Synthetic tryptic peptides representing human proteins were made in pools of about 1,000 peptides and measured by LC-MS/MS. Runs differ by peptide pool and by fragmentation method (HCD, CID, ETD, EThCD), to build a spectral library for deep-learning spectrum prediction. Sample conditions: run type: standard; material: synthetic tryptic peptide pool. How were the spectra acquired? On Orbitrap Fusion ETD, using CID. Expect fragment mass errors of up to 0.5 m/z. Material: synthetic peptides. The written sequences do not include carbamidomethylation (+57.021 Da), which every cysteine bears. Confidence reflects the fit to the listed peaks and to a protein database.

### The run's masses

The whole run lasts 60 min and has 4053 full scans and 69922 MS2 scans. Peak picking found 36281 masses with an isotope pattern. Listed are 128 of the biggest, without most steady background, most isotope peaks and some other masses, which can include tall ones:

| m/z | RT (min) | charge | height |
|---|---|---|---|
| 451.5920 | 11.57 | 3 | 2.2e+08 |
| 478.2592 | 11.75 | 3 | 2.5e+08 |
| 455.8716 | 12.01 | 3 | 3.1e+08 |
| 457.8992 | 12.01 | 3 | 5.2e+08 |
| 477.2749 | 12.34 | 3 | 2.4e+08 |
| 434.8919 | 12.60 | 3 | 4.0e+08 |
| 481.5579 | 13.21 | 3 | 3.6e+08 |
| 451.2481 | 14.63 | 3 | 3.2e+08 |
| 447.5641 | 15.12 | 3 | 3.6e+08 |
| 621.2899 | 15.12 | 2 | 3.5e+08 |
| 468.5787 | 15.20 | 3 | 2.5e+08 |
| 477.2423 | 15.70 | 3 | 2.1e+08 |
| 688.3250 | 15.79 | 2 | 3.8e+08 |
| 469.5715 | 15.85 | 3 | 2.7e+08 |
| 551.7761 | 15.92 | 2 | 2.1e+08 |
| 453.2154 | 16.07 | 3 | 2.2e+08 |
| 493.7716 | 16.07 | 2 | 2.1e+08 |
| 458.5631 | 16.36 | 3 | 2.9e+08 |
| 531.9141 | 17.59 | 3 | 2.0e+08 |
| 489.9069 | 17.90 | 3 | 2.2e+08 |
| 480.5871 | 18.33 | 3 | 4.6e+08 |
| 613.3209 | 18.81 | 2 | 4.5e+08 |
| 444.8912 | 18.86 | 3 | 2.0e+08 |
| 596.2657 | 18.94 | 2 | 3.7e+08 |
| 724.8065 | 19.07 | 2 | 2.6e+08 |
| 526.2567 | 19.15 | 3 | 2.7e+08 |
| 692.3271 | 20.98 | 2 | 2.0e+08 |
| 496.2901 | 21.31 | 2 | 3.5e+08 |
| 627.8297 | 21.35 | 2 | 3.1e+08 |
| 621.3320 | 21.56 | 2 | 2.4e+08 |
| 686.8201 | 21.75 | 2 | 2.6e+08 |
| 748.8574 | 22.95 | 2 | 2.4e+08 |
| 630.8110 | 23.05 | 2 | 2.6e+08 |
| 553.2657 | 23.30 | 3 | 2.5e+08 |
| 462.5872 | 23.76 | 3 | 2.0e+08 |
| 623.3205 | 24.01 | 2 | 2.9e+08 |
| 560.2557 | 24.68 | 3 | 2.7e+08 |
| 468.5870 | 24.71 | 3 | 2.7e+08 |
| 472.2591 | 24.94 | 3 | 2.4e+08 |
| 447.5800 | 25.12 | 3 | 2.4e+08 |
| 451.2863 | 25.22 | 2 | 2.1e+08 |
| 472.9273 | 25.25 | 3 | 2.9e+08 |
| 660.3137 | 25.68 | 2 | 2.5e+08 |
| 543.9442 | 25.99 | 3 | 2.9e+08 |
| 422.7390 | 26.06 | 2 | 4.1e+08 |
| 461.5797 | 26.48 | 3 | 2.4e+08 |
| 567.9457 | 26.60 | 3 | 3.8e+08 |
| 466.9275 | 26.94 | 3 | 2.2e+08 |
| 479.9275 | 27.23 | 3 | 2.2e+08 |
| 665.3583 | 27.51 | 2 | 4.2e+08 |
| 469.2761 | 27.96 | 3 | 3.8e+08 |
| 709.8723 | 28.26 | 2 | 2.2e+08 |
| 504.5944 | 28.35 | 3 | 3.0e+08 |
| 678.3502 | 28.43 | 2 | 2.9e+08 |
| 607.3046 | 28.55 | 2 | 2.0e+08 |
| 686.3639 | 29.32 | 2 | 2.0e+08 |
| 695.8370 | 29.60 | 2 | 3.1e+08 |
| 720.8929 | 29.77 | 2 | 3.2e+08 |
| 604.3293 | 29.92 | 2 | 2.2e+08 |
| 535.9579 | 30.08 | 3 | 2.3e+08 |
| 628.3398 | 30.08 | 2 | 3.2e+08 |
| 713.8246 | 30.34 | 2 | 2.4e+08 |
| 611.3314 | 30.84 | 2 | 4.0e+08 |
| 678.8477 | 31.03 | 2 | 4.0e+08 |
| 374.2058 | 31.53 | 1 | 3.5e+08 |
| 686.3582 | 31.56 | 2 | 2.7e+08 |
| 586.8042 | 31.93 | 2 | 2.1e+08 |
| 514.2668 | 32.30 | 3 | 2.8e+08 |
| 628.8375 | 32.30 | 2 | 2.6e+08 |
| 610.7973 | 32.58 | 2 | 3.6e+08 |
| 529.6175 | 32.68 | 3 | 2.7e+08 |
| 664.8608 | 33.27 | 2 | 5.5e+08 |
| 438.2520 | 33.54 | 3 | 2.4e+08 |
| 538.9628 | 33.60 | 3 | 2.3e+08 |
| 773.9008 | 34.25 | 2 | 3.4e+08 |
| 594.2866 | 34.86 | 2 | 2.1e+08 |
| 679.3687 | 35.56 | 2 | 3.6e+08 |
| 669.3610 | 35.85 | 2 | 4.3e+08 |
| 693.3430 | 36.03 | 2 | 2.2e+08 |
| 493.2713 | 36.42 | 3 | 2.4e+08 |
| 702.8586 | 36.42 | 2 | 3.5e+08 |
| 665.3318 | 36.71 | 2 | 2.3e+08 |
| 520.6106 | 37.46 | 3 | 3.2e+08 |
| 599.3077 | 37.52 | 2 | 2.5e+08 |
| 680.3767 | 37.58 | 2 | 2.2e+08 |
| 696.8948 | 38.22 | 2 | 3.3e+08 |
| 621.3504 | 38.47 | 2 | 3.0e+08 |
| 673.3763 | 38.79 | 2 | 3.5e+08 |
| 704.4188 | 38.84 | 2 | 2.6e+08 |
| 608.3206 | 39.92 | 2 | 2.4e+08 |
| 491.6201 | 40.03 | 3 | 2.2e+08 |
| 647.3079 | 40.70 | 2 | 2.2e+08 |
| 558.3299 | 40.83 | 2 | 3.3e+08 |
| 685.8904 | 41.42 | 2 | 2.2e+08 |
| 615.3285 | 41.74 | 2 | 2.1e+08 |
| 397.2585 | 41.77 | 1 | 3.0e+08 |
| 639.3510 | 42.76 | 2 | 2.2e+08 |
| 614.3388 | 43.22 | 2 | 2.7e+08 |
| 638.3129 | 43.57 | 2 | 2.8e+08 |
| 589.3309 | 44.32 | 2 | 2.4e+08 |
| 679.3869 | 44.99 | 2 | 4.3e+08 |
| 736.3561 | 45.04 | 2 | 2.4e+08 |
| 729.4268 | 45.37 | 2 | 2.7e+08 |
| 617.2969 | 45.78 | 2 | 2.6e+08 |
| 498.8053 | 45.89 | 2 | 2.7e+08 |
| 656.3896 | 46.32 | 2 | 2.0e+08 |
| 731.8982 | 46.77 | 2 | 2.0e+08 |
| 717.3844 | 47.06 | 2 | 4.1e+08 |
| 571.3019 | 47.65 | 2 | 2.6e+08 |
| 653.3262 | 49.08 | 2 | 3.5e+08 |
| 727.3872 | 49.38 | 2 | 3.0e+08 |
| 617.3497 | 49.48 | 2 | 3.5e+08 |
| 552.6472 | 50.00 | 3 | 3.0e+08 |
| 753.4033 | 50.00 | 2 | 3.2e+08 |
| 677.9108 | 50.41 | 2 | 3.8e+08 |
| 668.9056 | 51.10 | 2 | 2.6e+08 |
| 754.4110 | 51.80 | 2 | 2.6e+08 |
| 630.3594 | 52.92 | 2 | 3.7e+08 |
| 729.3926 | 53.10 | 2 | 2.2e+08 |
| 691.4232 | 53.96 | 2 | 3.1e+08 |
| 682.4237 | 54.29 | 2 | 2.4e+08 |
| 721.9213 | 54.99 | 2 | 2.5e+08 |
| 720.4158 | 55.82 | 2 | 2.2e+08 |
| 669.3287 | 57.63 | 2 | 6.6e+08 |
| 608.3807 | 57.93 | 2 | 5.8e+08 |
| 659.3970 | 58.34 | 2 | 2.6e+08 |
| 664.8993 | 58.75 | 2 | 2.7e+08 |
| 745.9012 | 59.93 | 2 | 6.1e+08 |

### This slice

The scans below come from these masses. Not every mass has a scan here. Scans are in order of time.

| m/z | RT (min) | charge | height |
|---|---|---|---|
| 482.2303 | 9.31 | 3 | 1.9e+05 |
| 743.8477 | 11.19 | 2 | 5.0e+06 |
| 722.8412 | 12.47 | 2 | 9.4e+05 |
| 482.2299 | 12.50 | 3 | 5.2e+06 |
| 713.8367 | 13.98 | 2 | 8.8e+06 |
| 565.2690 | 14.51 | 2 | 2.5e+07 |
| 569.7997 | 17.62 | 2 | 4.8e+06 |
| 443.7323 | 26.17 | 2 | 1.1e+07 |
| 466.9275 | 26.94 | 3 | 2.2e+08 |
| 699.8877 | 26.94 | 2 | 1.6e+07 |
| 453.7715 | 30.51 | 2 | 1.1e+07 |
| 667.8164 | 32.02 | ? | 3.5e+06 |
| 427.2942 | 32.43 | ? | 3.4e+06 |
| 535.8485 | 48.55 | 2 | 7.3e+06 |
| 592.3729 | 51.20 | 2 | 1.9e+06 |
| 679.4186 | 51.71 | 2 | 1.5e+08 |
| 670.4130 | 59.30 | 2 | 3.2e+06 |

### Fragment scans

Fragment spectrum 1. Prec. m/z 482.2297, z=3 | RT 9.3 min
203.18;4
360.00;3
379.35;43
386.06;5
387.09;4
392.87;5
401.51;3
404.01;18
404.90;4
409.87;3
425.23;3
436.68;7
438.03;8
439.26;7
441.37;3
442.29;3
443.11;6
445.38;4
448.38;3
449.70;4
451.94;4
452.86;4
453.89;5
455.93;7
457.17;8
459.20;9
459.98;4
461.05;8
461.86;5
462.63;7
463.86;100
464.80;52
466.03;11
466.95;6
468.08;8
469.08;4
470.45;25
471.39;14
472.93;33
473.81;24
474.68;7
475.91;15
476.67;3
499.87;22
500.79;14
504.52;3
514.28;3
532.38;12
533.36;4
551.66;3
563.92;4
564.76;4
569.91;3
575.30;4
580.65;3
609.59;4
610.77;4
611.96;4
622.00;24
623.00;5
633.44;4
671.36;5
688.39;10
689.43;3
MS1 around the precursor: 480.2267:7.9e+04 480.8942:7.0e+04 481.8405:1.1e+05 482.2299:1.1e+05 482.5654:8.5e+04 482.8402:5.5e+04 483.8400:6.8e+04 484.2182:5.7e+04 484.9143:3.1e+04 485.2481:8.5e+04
Sequence: SDNKENPQQEGAK [almost certain]
Fragment assignments: 203.18 = b2 | 379.35 = y7 2+ | 445.38 = b4 | 457.17 = b8 2+ | 532.38 = y5 | 533.36 = y5 isotope | 622.00 = y11 2+ | 688.39 = b6 | 689.43 = b6 isotope

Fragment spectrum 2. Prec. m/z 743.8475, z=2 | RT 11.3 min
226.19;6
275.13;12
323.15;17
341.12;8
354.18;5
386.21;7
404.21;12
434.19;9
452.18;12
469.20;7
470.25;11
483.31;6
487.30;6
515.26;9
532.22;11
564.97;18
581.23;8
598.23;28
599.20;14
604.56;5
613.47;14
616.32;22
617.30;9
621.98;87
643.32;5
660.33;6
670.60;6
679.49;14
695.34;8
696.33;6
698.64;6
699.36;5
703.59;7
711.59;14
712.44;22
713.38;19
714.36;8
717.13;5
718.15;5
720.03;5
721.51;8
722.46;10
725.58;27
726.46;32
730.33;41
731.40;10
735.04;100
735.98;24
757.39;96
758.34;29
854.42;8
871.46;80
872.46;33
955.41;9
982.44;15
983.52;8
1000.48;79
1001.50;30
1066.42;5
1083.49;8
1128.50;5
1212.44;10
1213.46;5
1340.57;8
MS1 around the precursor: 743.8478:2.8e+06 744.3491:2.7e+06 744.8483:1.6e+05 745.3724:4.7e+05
Compared with scan 1, this peptide measures about 42.01 Da heavier. The peaks in common include that scan's y5 and y11 2+. Moved by the same mass: that scan's b4 to 487.30, b6 to 730.33.
Sequence: (ac)-SDNKENPQQEGAK [highly likely]
Fragment assignments: 275.13 = y3 | 341.12 = b3-H2O | 386.21 = y4-H2O | 404.21 = y4 | 469.20 = b4-H2O | 470.25 = b4-NH3 | 487.30 = b4 | 515.26 = y5-NH3 | 532.22 = y5 | 564.97 = y10 2+ | 598.23 = b5-H2O | 616.32 = b5 | 617.30 = b5 isotope | 621.98 = y11 2+ | 643.32 = y6-NH3 | 660.33 = y6 | 679.49 = y12 2+ | 730.33 = b6 | 731.40 = b6 isotope | 735.04 = precursor-H2O 2+ | 757.39 = y7 | 758.34 = y7 isotope | 854.42 = y8-NH3 | 871.46 = y8 | 872.46 = y8 isotope | 955.41 = b8 | 982.44 = y9-H2O | 1000.48 = y9 | 1001.50 = y9 isotope | 1066.42 = b9-NH3 | 1083.49 = b9 | 1128.50 = y10 | 1212.44 = b10 | 1213.46 = b10 isotope | 1340.57 = b12

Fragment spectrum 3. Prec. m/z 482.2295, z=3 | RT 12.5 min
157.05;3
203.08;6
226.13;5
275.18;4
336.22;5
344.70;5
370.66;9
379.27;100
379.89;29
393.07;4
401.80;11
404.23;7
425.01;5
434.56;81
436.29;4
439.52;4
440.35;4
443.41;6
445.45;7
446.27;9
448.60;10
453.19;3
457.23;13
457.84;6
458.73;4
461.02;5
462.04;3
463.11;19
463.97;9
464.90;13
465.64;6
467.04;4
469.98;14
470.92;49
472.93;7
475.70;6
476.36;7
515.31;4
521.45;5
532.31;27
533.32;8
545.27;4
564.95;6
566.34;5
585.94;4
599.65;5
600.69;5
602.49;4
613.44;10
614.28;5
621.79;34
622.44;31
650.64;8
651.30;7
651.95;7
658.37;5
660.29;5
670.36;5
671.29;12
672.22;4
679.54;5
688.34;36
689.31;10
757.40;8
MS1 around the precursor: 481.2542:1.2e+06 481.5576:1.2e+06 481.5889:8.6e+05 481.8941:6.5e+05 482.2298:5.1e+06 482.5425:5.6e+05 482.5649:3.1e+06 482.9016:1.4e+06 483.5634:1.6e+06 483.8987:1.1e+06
The same precursor as scan 1, but 3 min later. The peaks in common include scan 1's b2, b6, b8 2+, y5, y7 2+ and y11 2+.
Sequence: SDNKENPQQEGAK [almost certain]
Fragment assignments: 203.08 = b2 | 275.18 = y3 | 379.27 = y7 2+ | 404.23 = y4 | 436.29 = y8 2+ | 457.23 = b8 2+ | 532.31 = y5 | 533.32 = y5 isotope | 564.95 = y10 2+ | 621.79 = y11 2+ | 660.29 = y6 | 679.54 = y12 2+ | 688.34 = b6 | 689.31 = b6 isotope | 757.40 = y7

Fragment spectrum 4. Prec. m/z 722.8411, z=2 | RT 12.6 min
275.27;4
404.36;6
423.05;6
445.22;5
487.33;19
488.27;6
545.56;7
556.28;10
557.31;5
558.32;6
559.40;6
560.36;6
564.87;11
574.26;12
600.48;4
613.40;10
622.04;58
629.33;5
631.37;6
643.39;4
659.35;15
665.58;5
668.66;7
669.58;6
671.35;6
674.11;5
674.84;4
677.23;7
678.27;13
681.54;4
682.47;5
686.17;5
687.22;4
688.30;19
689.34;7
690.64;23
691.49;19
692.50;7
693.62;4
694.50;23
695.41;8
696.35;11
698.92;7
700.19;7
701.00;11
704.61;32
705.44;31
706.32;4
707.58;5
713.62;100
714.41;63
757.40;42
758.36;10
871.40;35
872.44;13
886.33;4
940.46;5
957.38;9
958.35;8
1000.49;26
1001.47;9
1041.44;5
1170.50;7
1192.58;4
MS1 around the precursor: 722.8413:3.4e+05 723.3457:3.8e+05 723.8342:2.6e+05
The same neutral mass as scan 1, in a different charge state, but 3 min later. The peaks in common include that scan's b4, b6 and y11 2+.
Sequence: SDNKENPQQEGAK [almost certain]
Fragment assignments: 275.27 = y3 | 404.36 = y4 | 445.22 = b4 | 556.28 = b5-H2O | 564.87 = y10 2+ | 574.26 = b5 | 622.04 = y11 2+ | 643.39 = y6-NH3 | 671.35 = b6-NH3 | 688.30 = b6 | 689.34 = b6 isotope | 713.62 = precursor-H2O 2+ | 757.40 = y7 | 758.36 = y7 isotope | 871.40 = y8 | 872.44 = y8 isotope | 1000.49 = y9 | 1001.47 = y9 isotope | 1041.44 = b9 | 1170.50 = b10

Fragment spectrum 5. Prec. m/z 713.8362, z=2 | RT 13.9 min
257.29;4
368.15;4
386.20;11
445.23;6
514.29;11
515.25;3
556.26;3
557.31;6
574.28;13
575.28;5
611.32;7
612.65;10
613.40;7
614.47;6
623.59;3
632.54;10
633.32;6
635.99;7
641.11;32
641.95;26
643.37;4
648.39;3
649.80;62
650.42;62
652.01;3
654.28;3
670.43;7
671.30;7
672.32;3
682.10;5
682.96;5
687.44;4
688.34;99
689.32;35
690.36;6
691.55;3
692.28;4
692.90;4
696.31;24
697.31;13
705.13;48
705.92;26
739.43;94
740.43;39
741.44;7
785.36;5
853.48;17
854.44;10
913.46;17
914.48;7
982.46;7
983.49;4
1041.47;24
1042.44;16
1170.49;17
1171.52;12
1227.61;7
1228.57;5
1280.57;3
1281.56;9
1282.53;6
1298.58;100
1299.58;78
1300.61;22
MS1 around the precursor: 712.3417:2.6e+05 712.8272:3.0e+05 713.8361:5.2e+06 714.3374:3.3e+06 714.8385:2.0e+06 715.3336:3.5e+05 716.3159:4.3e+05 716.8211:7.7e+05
Sequence: unassigned

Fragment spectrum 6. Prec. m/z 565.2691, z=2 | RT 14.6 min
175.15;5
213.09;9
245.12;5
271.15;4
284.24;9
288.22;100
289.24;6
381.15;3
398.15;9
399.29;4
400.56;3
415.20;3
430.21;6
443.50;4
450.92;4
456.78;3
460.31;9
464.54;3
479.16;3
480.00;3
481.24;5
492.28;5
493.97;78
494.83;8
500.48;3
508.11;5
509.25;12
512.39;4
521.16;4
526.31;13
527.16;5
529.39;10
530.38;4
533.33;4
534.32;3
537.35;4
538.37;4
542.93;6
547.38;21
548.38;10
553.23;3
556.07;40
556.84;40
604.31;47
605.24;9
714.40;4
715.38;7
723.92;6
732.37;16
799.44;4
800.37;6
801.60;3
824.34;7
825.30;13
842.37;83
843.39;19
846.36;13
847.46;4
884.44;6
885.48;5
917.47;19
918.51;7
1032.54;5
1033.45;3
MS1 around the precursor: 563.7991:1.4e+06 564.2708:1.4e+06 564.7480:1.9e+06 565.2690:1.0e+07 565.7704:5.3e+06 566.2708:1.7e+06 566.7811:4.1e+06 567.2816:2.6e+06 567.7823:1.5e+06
Sequence: PDANQGSGDLR [almost certain]
Fragment assignments: 175.15 = y1 | 213.09 = b2 | 271.15 = y2-NH3 | 284.24 = b3 | 288.22 = y2 | 381.15 = b4-NH3 | 398.15 = b4 | 460.31 = y4 | 509.25 = b5-NH3 | 526.31 = b5 | 527.16 = b5 isotope | 529.39 = y5-H2O | 547.38 = y5 | 548.38 = y5 isotope | 556.07 = precursor-H2O 2+ | 604.31 = y6 | 605.24 = y6 isotope | 714.40 = y7-H2O | 715.38 = y7-NH3 | 732.37 = y7 | 824.34 = b9-H2O | 825.30 = b9-NH3 | 842.37 = b9 | 843.39 = b9 isotope | 846.36 = y8 | 847.46 = y8 isotope | 917.47 = y9 | 918.51 = y9 isotope | 1032.54 = y10 | 1033.45 = y10 isotope

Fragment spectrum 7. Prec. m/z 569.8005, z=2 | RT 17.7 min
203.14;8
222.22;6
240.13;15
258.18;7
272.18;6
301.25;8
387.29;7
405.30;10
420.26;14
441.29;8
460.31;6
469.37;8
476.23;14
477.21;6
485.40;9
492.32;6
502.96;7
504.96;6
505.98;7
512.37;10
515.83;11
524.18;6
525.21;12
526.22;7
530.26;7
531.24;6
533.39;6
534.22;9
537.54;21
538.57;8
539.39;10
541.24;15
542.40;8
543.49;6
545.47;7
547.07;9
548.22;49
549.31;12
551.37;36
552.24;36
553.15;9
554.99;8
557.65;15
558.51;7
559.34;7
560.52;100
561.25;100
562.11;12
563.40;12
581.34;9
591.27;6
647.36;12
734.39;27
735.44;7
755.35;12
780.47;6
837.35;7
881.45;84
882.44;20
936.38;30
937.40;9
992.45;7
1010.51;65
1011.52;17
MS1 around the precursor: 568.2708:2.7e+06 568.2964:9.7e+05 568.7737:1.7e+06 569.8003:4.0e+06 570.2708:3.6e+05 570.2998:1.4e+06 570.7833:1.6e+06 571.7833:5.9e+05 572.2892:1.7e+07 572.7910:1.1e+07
Sequence: KEFSVQSSAR [almost certain]
Fragment assignments: 240.13 = b2-H2O | 258.18 = b2 | 387.29 = b3-H2O | 405.30 = b3 | 420.26 = y4 | 441.29 = y8 2+ | 492.32 = b4 | 505.98 = y9 2+ | 530.26 = y5-H2O | 548.22 = y5 | 549.31 = y5 isotope | 561.25 = precursor-H2O 2+ | 591.27 = b5 | 647.36 = y6 | 734.39 = y7 | 735.44 = y7 isotope | 881.45 = y8 | 882.44 = y8 isotope | 992.45 = y9-H2O | 1010.51 = y9 | 1011.52 = y9 isotope

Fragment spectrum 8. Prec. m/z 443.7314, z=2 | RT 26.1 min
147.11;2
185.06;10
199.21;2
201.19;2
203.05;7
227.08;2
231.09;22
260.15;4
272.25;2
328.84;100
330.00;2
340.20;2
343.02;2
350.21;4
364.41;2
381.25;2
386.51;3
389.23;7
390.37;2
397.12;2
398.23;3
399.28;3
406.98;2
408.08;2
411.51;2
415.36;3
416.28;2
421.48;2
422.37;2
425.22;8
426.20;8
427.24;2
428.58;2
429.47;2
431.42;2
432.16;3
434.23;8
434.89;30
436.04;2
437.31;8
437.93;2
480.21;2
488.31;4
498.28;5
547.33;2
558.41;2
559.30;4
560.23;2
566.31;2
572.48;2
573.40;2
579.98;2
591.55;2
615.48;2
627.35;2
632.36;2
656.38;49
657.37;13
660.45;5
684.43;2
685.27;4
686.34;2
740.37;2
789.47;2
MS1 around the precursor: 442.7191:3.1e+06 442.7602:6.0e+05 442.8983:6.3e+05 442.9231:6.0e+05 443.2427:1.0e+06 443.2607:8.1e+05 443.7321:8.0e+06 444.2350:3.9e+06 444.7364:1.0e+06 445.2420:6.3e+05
Sequence: DDPAVELK [almost certain]
Fragment assignments: 147.11 = y1 | 203.05 = a2 | 231.09 = b2 | 260.15 = y2 | 328.84 = y6 2+ | 389.23 = y3 | 390.37 = y3 isotope | 399.28 = b4 | 434.89 = precursor-H2O 2+ | 480.21 = b5-H2O | 488.31 = y4 | 498.28 = b5 | 559.30 = y5 | 560.23 = y5 isotope | 656.38 = y6 | 657.37 = y6 isotope | 740.37 = b7

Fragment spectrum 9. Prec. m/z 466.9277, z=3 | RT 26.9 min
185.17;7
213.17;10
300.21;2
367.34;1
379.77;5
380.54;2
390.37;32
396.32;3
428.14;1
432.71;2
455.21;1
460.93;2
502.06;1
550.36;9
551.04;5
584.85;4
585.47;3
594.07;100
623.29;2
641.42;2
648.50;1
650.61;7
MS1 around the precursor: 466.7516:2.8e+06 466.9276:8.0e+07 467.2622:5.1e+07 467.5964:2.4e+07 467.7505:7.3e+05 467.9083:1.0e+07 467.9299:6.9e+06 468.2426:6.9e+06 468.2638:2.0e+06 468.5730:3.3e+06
Sequence: VLSPEDGKADIVR [highly likely]
Fragment assignments: 185.17 = a2 | 213.17 = b2 | 300.21 = b3 | 379.77 = y7 2+ | 390.37 = y11-H2O 3+ | 396.32 = y11 3+ | 460.93 = precursor-H2O 3+ | 550.36 = y10 2+ | 584.85 = y11-H2O 2+ | 594.07 = y11 2+ | 641.42 = b6 | 650.61 = y12 2+

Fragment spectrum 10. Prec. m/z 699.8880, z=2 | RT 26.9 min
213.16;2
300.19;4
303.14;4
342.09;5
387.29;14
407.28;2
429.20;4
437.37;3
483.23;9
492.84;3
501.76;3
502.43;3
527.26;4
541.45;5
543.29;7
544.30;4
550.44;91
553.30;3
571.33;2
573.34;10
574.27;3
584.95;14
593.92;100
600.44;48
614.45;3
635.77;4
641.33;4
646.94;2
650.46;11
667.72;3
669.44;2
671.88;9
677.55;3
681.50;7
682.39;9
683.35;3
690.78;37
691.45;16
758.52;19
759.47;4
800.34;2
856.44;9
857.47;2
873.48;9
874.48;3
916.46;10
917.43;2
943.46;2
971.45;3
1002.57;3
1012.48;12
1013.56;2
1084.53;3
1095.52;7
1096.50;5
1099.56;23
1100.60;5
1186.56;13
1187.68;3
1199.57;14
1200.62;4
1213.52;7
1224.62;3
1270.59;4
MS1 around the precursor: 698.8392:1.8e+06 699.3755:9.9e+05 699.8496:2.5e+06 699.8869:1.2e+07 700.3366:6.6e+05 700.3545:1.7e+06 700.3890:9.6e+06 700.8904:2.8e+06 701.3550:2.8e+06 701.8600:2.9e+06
The same neutral mass as scan 9, in a different charge state and at about the same time. Recurring here: that scan's b2, b3, b6, y10 2+, y11 2+ and y12 2+.
Sequence: VLSPEDGKADIVR [almost certain]
Fragment assignments: 213.16 = b2 | 300.19 = b3 | 387.29 = y3 | 437.37 = y8 2+ | 501.76 = y9 2+ | 502.43 = y4 | 550.44 = y10 2+ | 573.34 = y5 | 574.27 = y5 isotope | 584.95 = y11-H2O 2+ | 593.92 = y11 2+ | 641.33 = b6 | 650.46 = y12 2+ | 690.78 = precursor-H2O 2+ | 758.52 = y7 | 759.47 = y7 isotope | 856.44 = y8-NH3 | 857.47 = y8-NH3 isotope | 873.48 = y8 | 874.48 = y8 isotope | 1002.57 = y9 | 1012.48 = b10 | 1013.56 = b10 isotope | 1099.56 = y10 | 1100.60 = y10 isotope | 1186.56 = y11 | 1187.68 = y11 isotope | 1224.62 = b12

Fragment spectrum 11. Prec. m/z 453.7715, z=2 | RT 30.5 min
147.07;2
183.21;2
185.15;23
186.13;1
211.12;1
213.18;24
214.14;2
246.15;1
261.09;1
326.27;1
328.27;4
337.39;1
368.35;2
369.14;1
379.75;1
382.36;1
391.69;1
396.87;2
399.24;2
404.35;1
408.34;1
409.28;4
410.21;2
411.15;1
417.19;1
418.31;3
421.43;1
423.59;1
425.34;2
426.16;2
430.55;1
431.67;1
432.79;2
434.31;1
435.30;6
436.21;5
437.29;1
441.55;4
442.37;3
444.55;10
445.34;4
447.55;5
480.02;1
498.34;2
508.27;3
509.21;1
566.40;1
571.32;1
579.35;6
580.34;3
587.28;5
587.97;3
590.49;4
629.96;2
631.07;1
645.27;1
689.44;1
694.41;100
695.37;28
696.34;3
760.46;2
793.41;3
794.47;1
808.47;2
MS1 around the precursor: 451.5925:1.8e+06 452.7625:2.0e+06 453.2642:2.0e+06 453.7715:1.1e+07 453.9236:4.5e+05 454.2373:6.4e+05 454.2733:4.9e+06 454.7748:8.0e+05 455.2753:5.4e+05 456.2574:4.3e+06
Sequence: LVDAVYVK [almost certain]
Fragment assignments: 185.15 = a2 | 213.18 = b2 | 328.27 = b3 | 399.24 = b4 | 409.28 = y3 | 444.55 = precursor-H2O 2+ | 508.27 = y4 | 509.21 = y4 isotope | 579.35 = y5 | 694.41 = y6 | 695.37 = y6 isotope | 760.46 = b7 | 793.41 = y7 | 794.47 = y7 isotope

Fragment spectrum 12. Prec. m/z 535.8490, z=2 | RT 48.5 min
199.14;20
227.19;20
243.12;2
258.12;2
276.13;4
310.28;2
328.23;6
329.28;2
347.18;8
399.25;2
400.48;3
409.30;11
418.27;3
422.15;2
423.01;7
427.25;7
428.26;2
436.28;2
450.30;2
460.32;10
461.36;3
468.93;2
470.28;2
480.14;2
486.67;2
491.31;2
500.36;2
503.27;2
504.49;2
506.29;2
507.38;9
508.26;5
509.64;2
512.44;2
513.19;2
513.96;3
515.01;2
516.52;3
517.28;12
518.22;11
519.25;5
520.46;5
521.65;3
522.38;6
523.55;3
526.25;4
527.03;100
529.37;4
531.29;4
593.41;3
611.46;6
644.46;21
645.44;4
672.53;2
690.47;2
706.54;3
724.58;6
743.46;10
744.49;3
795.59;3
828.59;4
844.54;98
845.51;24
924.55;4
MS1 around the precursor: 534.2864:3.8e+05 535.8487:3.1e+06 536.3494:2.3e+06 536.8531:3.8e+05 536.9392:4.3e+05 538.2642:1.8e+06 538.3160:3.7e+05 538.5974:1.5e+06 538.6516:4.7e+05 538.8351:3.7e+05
Sequence: LITVLALAEK [almost certain]
Fragment assignments: 199.14 = a2 | 227.19 = b2 | 258.12 = y2-H2O | 276.13 = y2 | 328.23 = b3 | 347.18 = y3 | 399.25 = a4 | 409.30 = b4-H2O | 427.25 = b4 | 428.26 = b4 isotope | 460.32 = y4 | 461.36 = y4 isotope | 522.38 = b5-H2O | 527.03 = precursor-H2O 2+ | 531.29 = y5 | 593.41 = b6-H2O | 611.46 = b6 | 644.46 = y6 | 645.44 = y6 isotope | 706.54 = b7-H2O | 724.58 = b7 | 743.46 = y7 | 744.49 = y7 isotope | 795.59 = b8 | 844.54 = y8 | 845.51 = y8 isotope | 924.55 = b9

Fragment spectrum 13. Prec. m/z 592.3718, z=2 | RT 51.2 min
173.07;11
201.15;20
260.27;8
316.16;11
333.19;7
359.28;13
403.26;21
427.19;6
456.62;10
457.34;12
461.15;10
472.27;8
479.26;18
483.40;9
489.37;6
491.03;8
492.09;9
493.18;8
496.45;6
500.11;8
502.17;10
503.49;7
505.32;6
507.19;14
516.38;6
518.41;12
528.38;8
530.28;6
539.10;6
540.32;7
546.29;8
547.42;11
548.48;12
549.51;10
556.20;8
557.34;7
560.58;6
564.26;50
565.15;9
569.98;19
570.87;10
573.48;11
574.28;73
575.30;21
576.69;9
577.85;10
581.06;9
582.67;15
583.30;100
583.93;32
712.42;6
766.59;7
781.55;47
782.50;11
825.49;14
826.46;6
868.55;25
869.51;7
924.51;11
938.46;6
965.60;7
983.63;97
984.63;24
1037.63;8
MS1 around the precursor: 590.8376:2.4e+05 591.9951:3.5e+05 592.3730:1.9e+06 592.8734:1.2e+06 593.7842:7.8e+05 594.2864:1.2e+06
Sequence: SLDSPVLLVIK [almost certain]
Fragment assignments: 173.07 = a2 | 201.15 = b2 | 260.27 = y2 | 316.16 = b3 | 359.28 = y3 | 403.26 = b4 | 472.27 = y4 | 500.11 = b5 | 583.30 = precursor-H2O 2+ | 712.42 = b7 | 781.55 = y7 | 782.50 = y7 isotope | 825.49 = b8 | 826.46 = b8 isotope | 868.55 = y8 | 869.51 = y8 isotope | 924.51 = b9 | 965.60 = y9-H2O | 983.63 = y9 | 984.63 = y9 isotope | 1037.63 = b10

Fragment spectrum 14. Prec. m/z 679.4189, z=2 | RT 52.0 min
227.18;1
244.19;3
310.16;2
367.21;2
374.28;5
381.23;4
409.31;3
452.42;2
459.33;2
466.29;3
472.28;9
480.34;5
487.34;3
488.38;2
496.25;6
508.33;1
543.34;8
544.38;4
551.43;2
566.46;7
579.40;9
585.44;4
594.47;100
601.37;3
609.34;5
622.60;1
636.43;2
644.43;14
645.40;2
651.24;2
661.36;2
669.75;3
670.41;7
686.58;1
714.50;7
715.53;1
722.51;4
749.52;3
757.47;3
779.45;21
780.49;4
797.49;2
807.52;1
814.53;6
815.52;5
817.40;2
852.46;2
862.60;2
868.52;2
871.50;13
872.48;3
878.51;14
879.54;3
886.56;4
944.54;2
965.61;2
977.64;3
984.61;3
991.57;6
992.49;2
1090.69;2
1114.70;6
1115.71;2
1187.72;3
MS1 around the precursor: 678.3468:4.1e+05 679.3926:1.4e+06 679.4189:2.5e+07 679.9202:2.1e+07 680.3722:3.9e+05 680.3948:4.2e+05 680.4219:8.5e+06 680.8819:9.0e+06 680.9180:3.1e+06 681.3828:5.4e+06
Sequence: GIPVLVGLLDHPK [almost certain]
Fragment assignments: 244.19 = y2 | 367.21 = b4 | 381.23 = y3 | 452.42 = a5 | 480.34 = b5 | 496.25 = y4 | 551.43 = a6 | 579.40 = b6 | 594.47 = y11 2+ | 609.34 = y5 | 636.43 = b7 | 670.41 = precursor-H2O 2+ | 722.51 = y6 | 749.52 = b8 | 779.45 = y7 | 780.49 = y7 isotope | 862.60 = b9 | 878.51 = y8 | 879.54 = y8 isotope | 977.64 = b10 | 991.57 = y9 | 992.49 = y9 isotope | 1114.70 = b11 | 1115.71 = b11 isotope | 1187.72 = y11

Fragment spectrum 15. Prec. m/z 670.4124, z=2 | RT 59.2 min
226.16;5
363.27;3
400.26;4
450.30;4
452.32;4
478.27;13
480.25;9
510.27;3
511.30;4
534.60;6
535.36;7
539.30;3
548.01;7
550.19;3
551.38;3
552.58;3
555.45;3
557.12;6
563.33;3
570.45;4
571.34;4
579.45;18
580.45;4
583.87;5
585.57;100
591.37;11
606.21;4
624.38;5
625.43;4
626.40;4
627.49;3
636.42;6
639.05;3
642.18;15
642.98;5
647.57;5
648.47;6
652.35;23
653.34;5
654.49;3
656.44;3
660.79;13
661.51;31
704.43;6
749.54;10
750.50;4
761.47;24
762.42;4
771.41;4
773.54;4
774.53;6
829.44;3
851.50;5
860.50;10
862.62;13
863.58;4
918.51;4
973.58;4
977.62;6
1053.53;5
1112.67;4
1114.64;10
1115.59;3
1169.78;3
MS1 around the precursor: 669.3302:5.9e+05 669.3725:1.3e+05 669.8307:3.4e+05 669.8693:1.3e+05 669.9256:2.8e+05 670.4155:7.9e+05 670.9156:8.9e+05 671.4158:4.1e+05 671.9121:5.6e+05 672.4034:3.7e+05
Sequence: unidentified

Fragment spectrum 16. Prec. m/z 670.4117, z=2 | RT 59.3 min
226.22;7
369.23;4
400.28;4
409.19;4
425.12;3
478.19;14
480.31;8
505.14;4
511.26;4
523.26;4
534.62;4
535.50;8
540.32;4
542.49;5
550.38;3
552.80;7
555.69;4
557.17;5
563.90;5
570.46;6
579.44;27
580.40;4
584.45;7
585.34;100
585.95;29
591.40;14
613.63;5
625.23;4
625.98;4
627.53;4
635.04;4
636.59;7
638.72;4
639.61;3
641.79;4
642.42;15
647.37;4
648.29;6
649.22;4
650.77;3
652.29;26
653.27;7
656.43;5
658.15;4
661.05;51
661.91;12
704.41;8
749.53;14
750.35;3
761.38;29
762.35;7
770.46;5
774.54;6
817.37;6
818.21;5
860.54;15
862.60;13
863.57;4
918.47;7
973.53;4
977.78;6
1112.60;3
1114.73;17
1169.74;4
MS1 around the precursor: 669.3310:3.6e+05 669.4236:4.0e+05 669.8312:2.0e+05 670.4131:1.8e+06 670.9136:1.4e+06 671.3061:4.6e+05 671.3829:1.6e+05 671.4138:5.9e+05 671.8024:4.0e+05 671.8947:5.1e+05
Sequence: unidentified

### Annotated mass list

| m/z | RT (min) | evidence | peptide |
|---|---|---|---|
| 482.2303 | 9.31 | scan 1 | SDNKENPQQEGAK |
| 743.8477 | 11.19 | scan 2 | (ac)-SDNKENPQQEGAK |
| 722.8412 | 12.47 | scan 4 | SDNKENPQQEGAK |
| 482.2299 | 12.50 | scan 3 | SDNKENPQQEGAK |
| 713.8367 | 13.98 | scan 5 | unknown |
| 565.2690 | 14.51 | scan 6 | PDANQGSGDLR |
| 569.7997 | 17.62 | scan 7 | KEFSVQSSAR |
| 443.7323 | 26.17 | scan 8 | DDPAVELK |
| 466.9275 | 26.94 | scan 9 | VLSPEDGKADIVR |
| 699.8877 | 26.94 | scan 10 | VLSPEDGKADIVR |
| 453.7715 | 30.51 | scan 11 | LVDAVYVK |
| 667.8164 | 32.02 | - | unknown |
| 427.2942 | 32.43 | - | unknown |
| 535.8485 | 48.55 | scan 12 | LITVLALAEK |
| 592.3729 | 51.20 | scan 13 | SLDSPVLLVIK |
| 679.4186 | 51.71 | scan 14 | GIPVLVGLLDHPK |
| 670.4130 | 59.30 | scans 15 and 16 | unknown |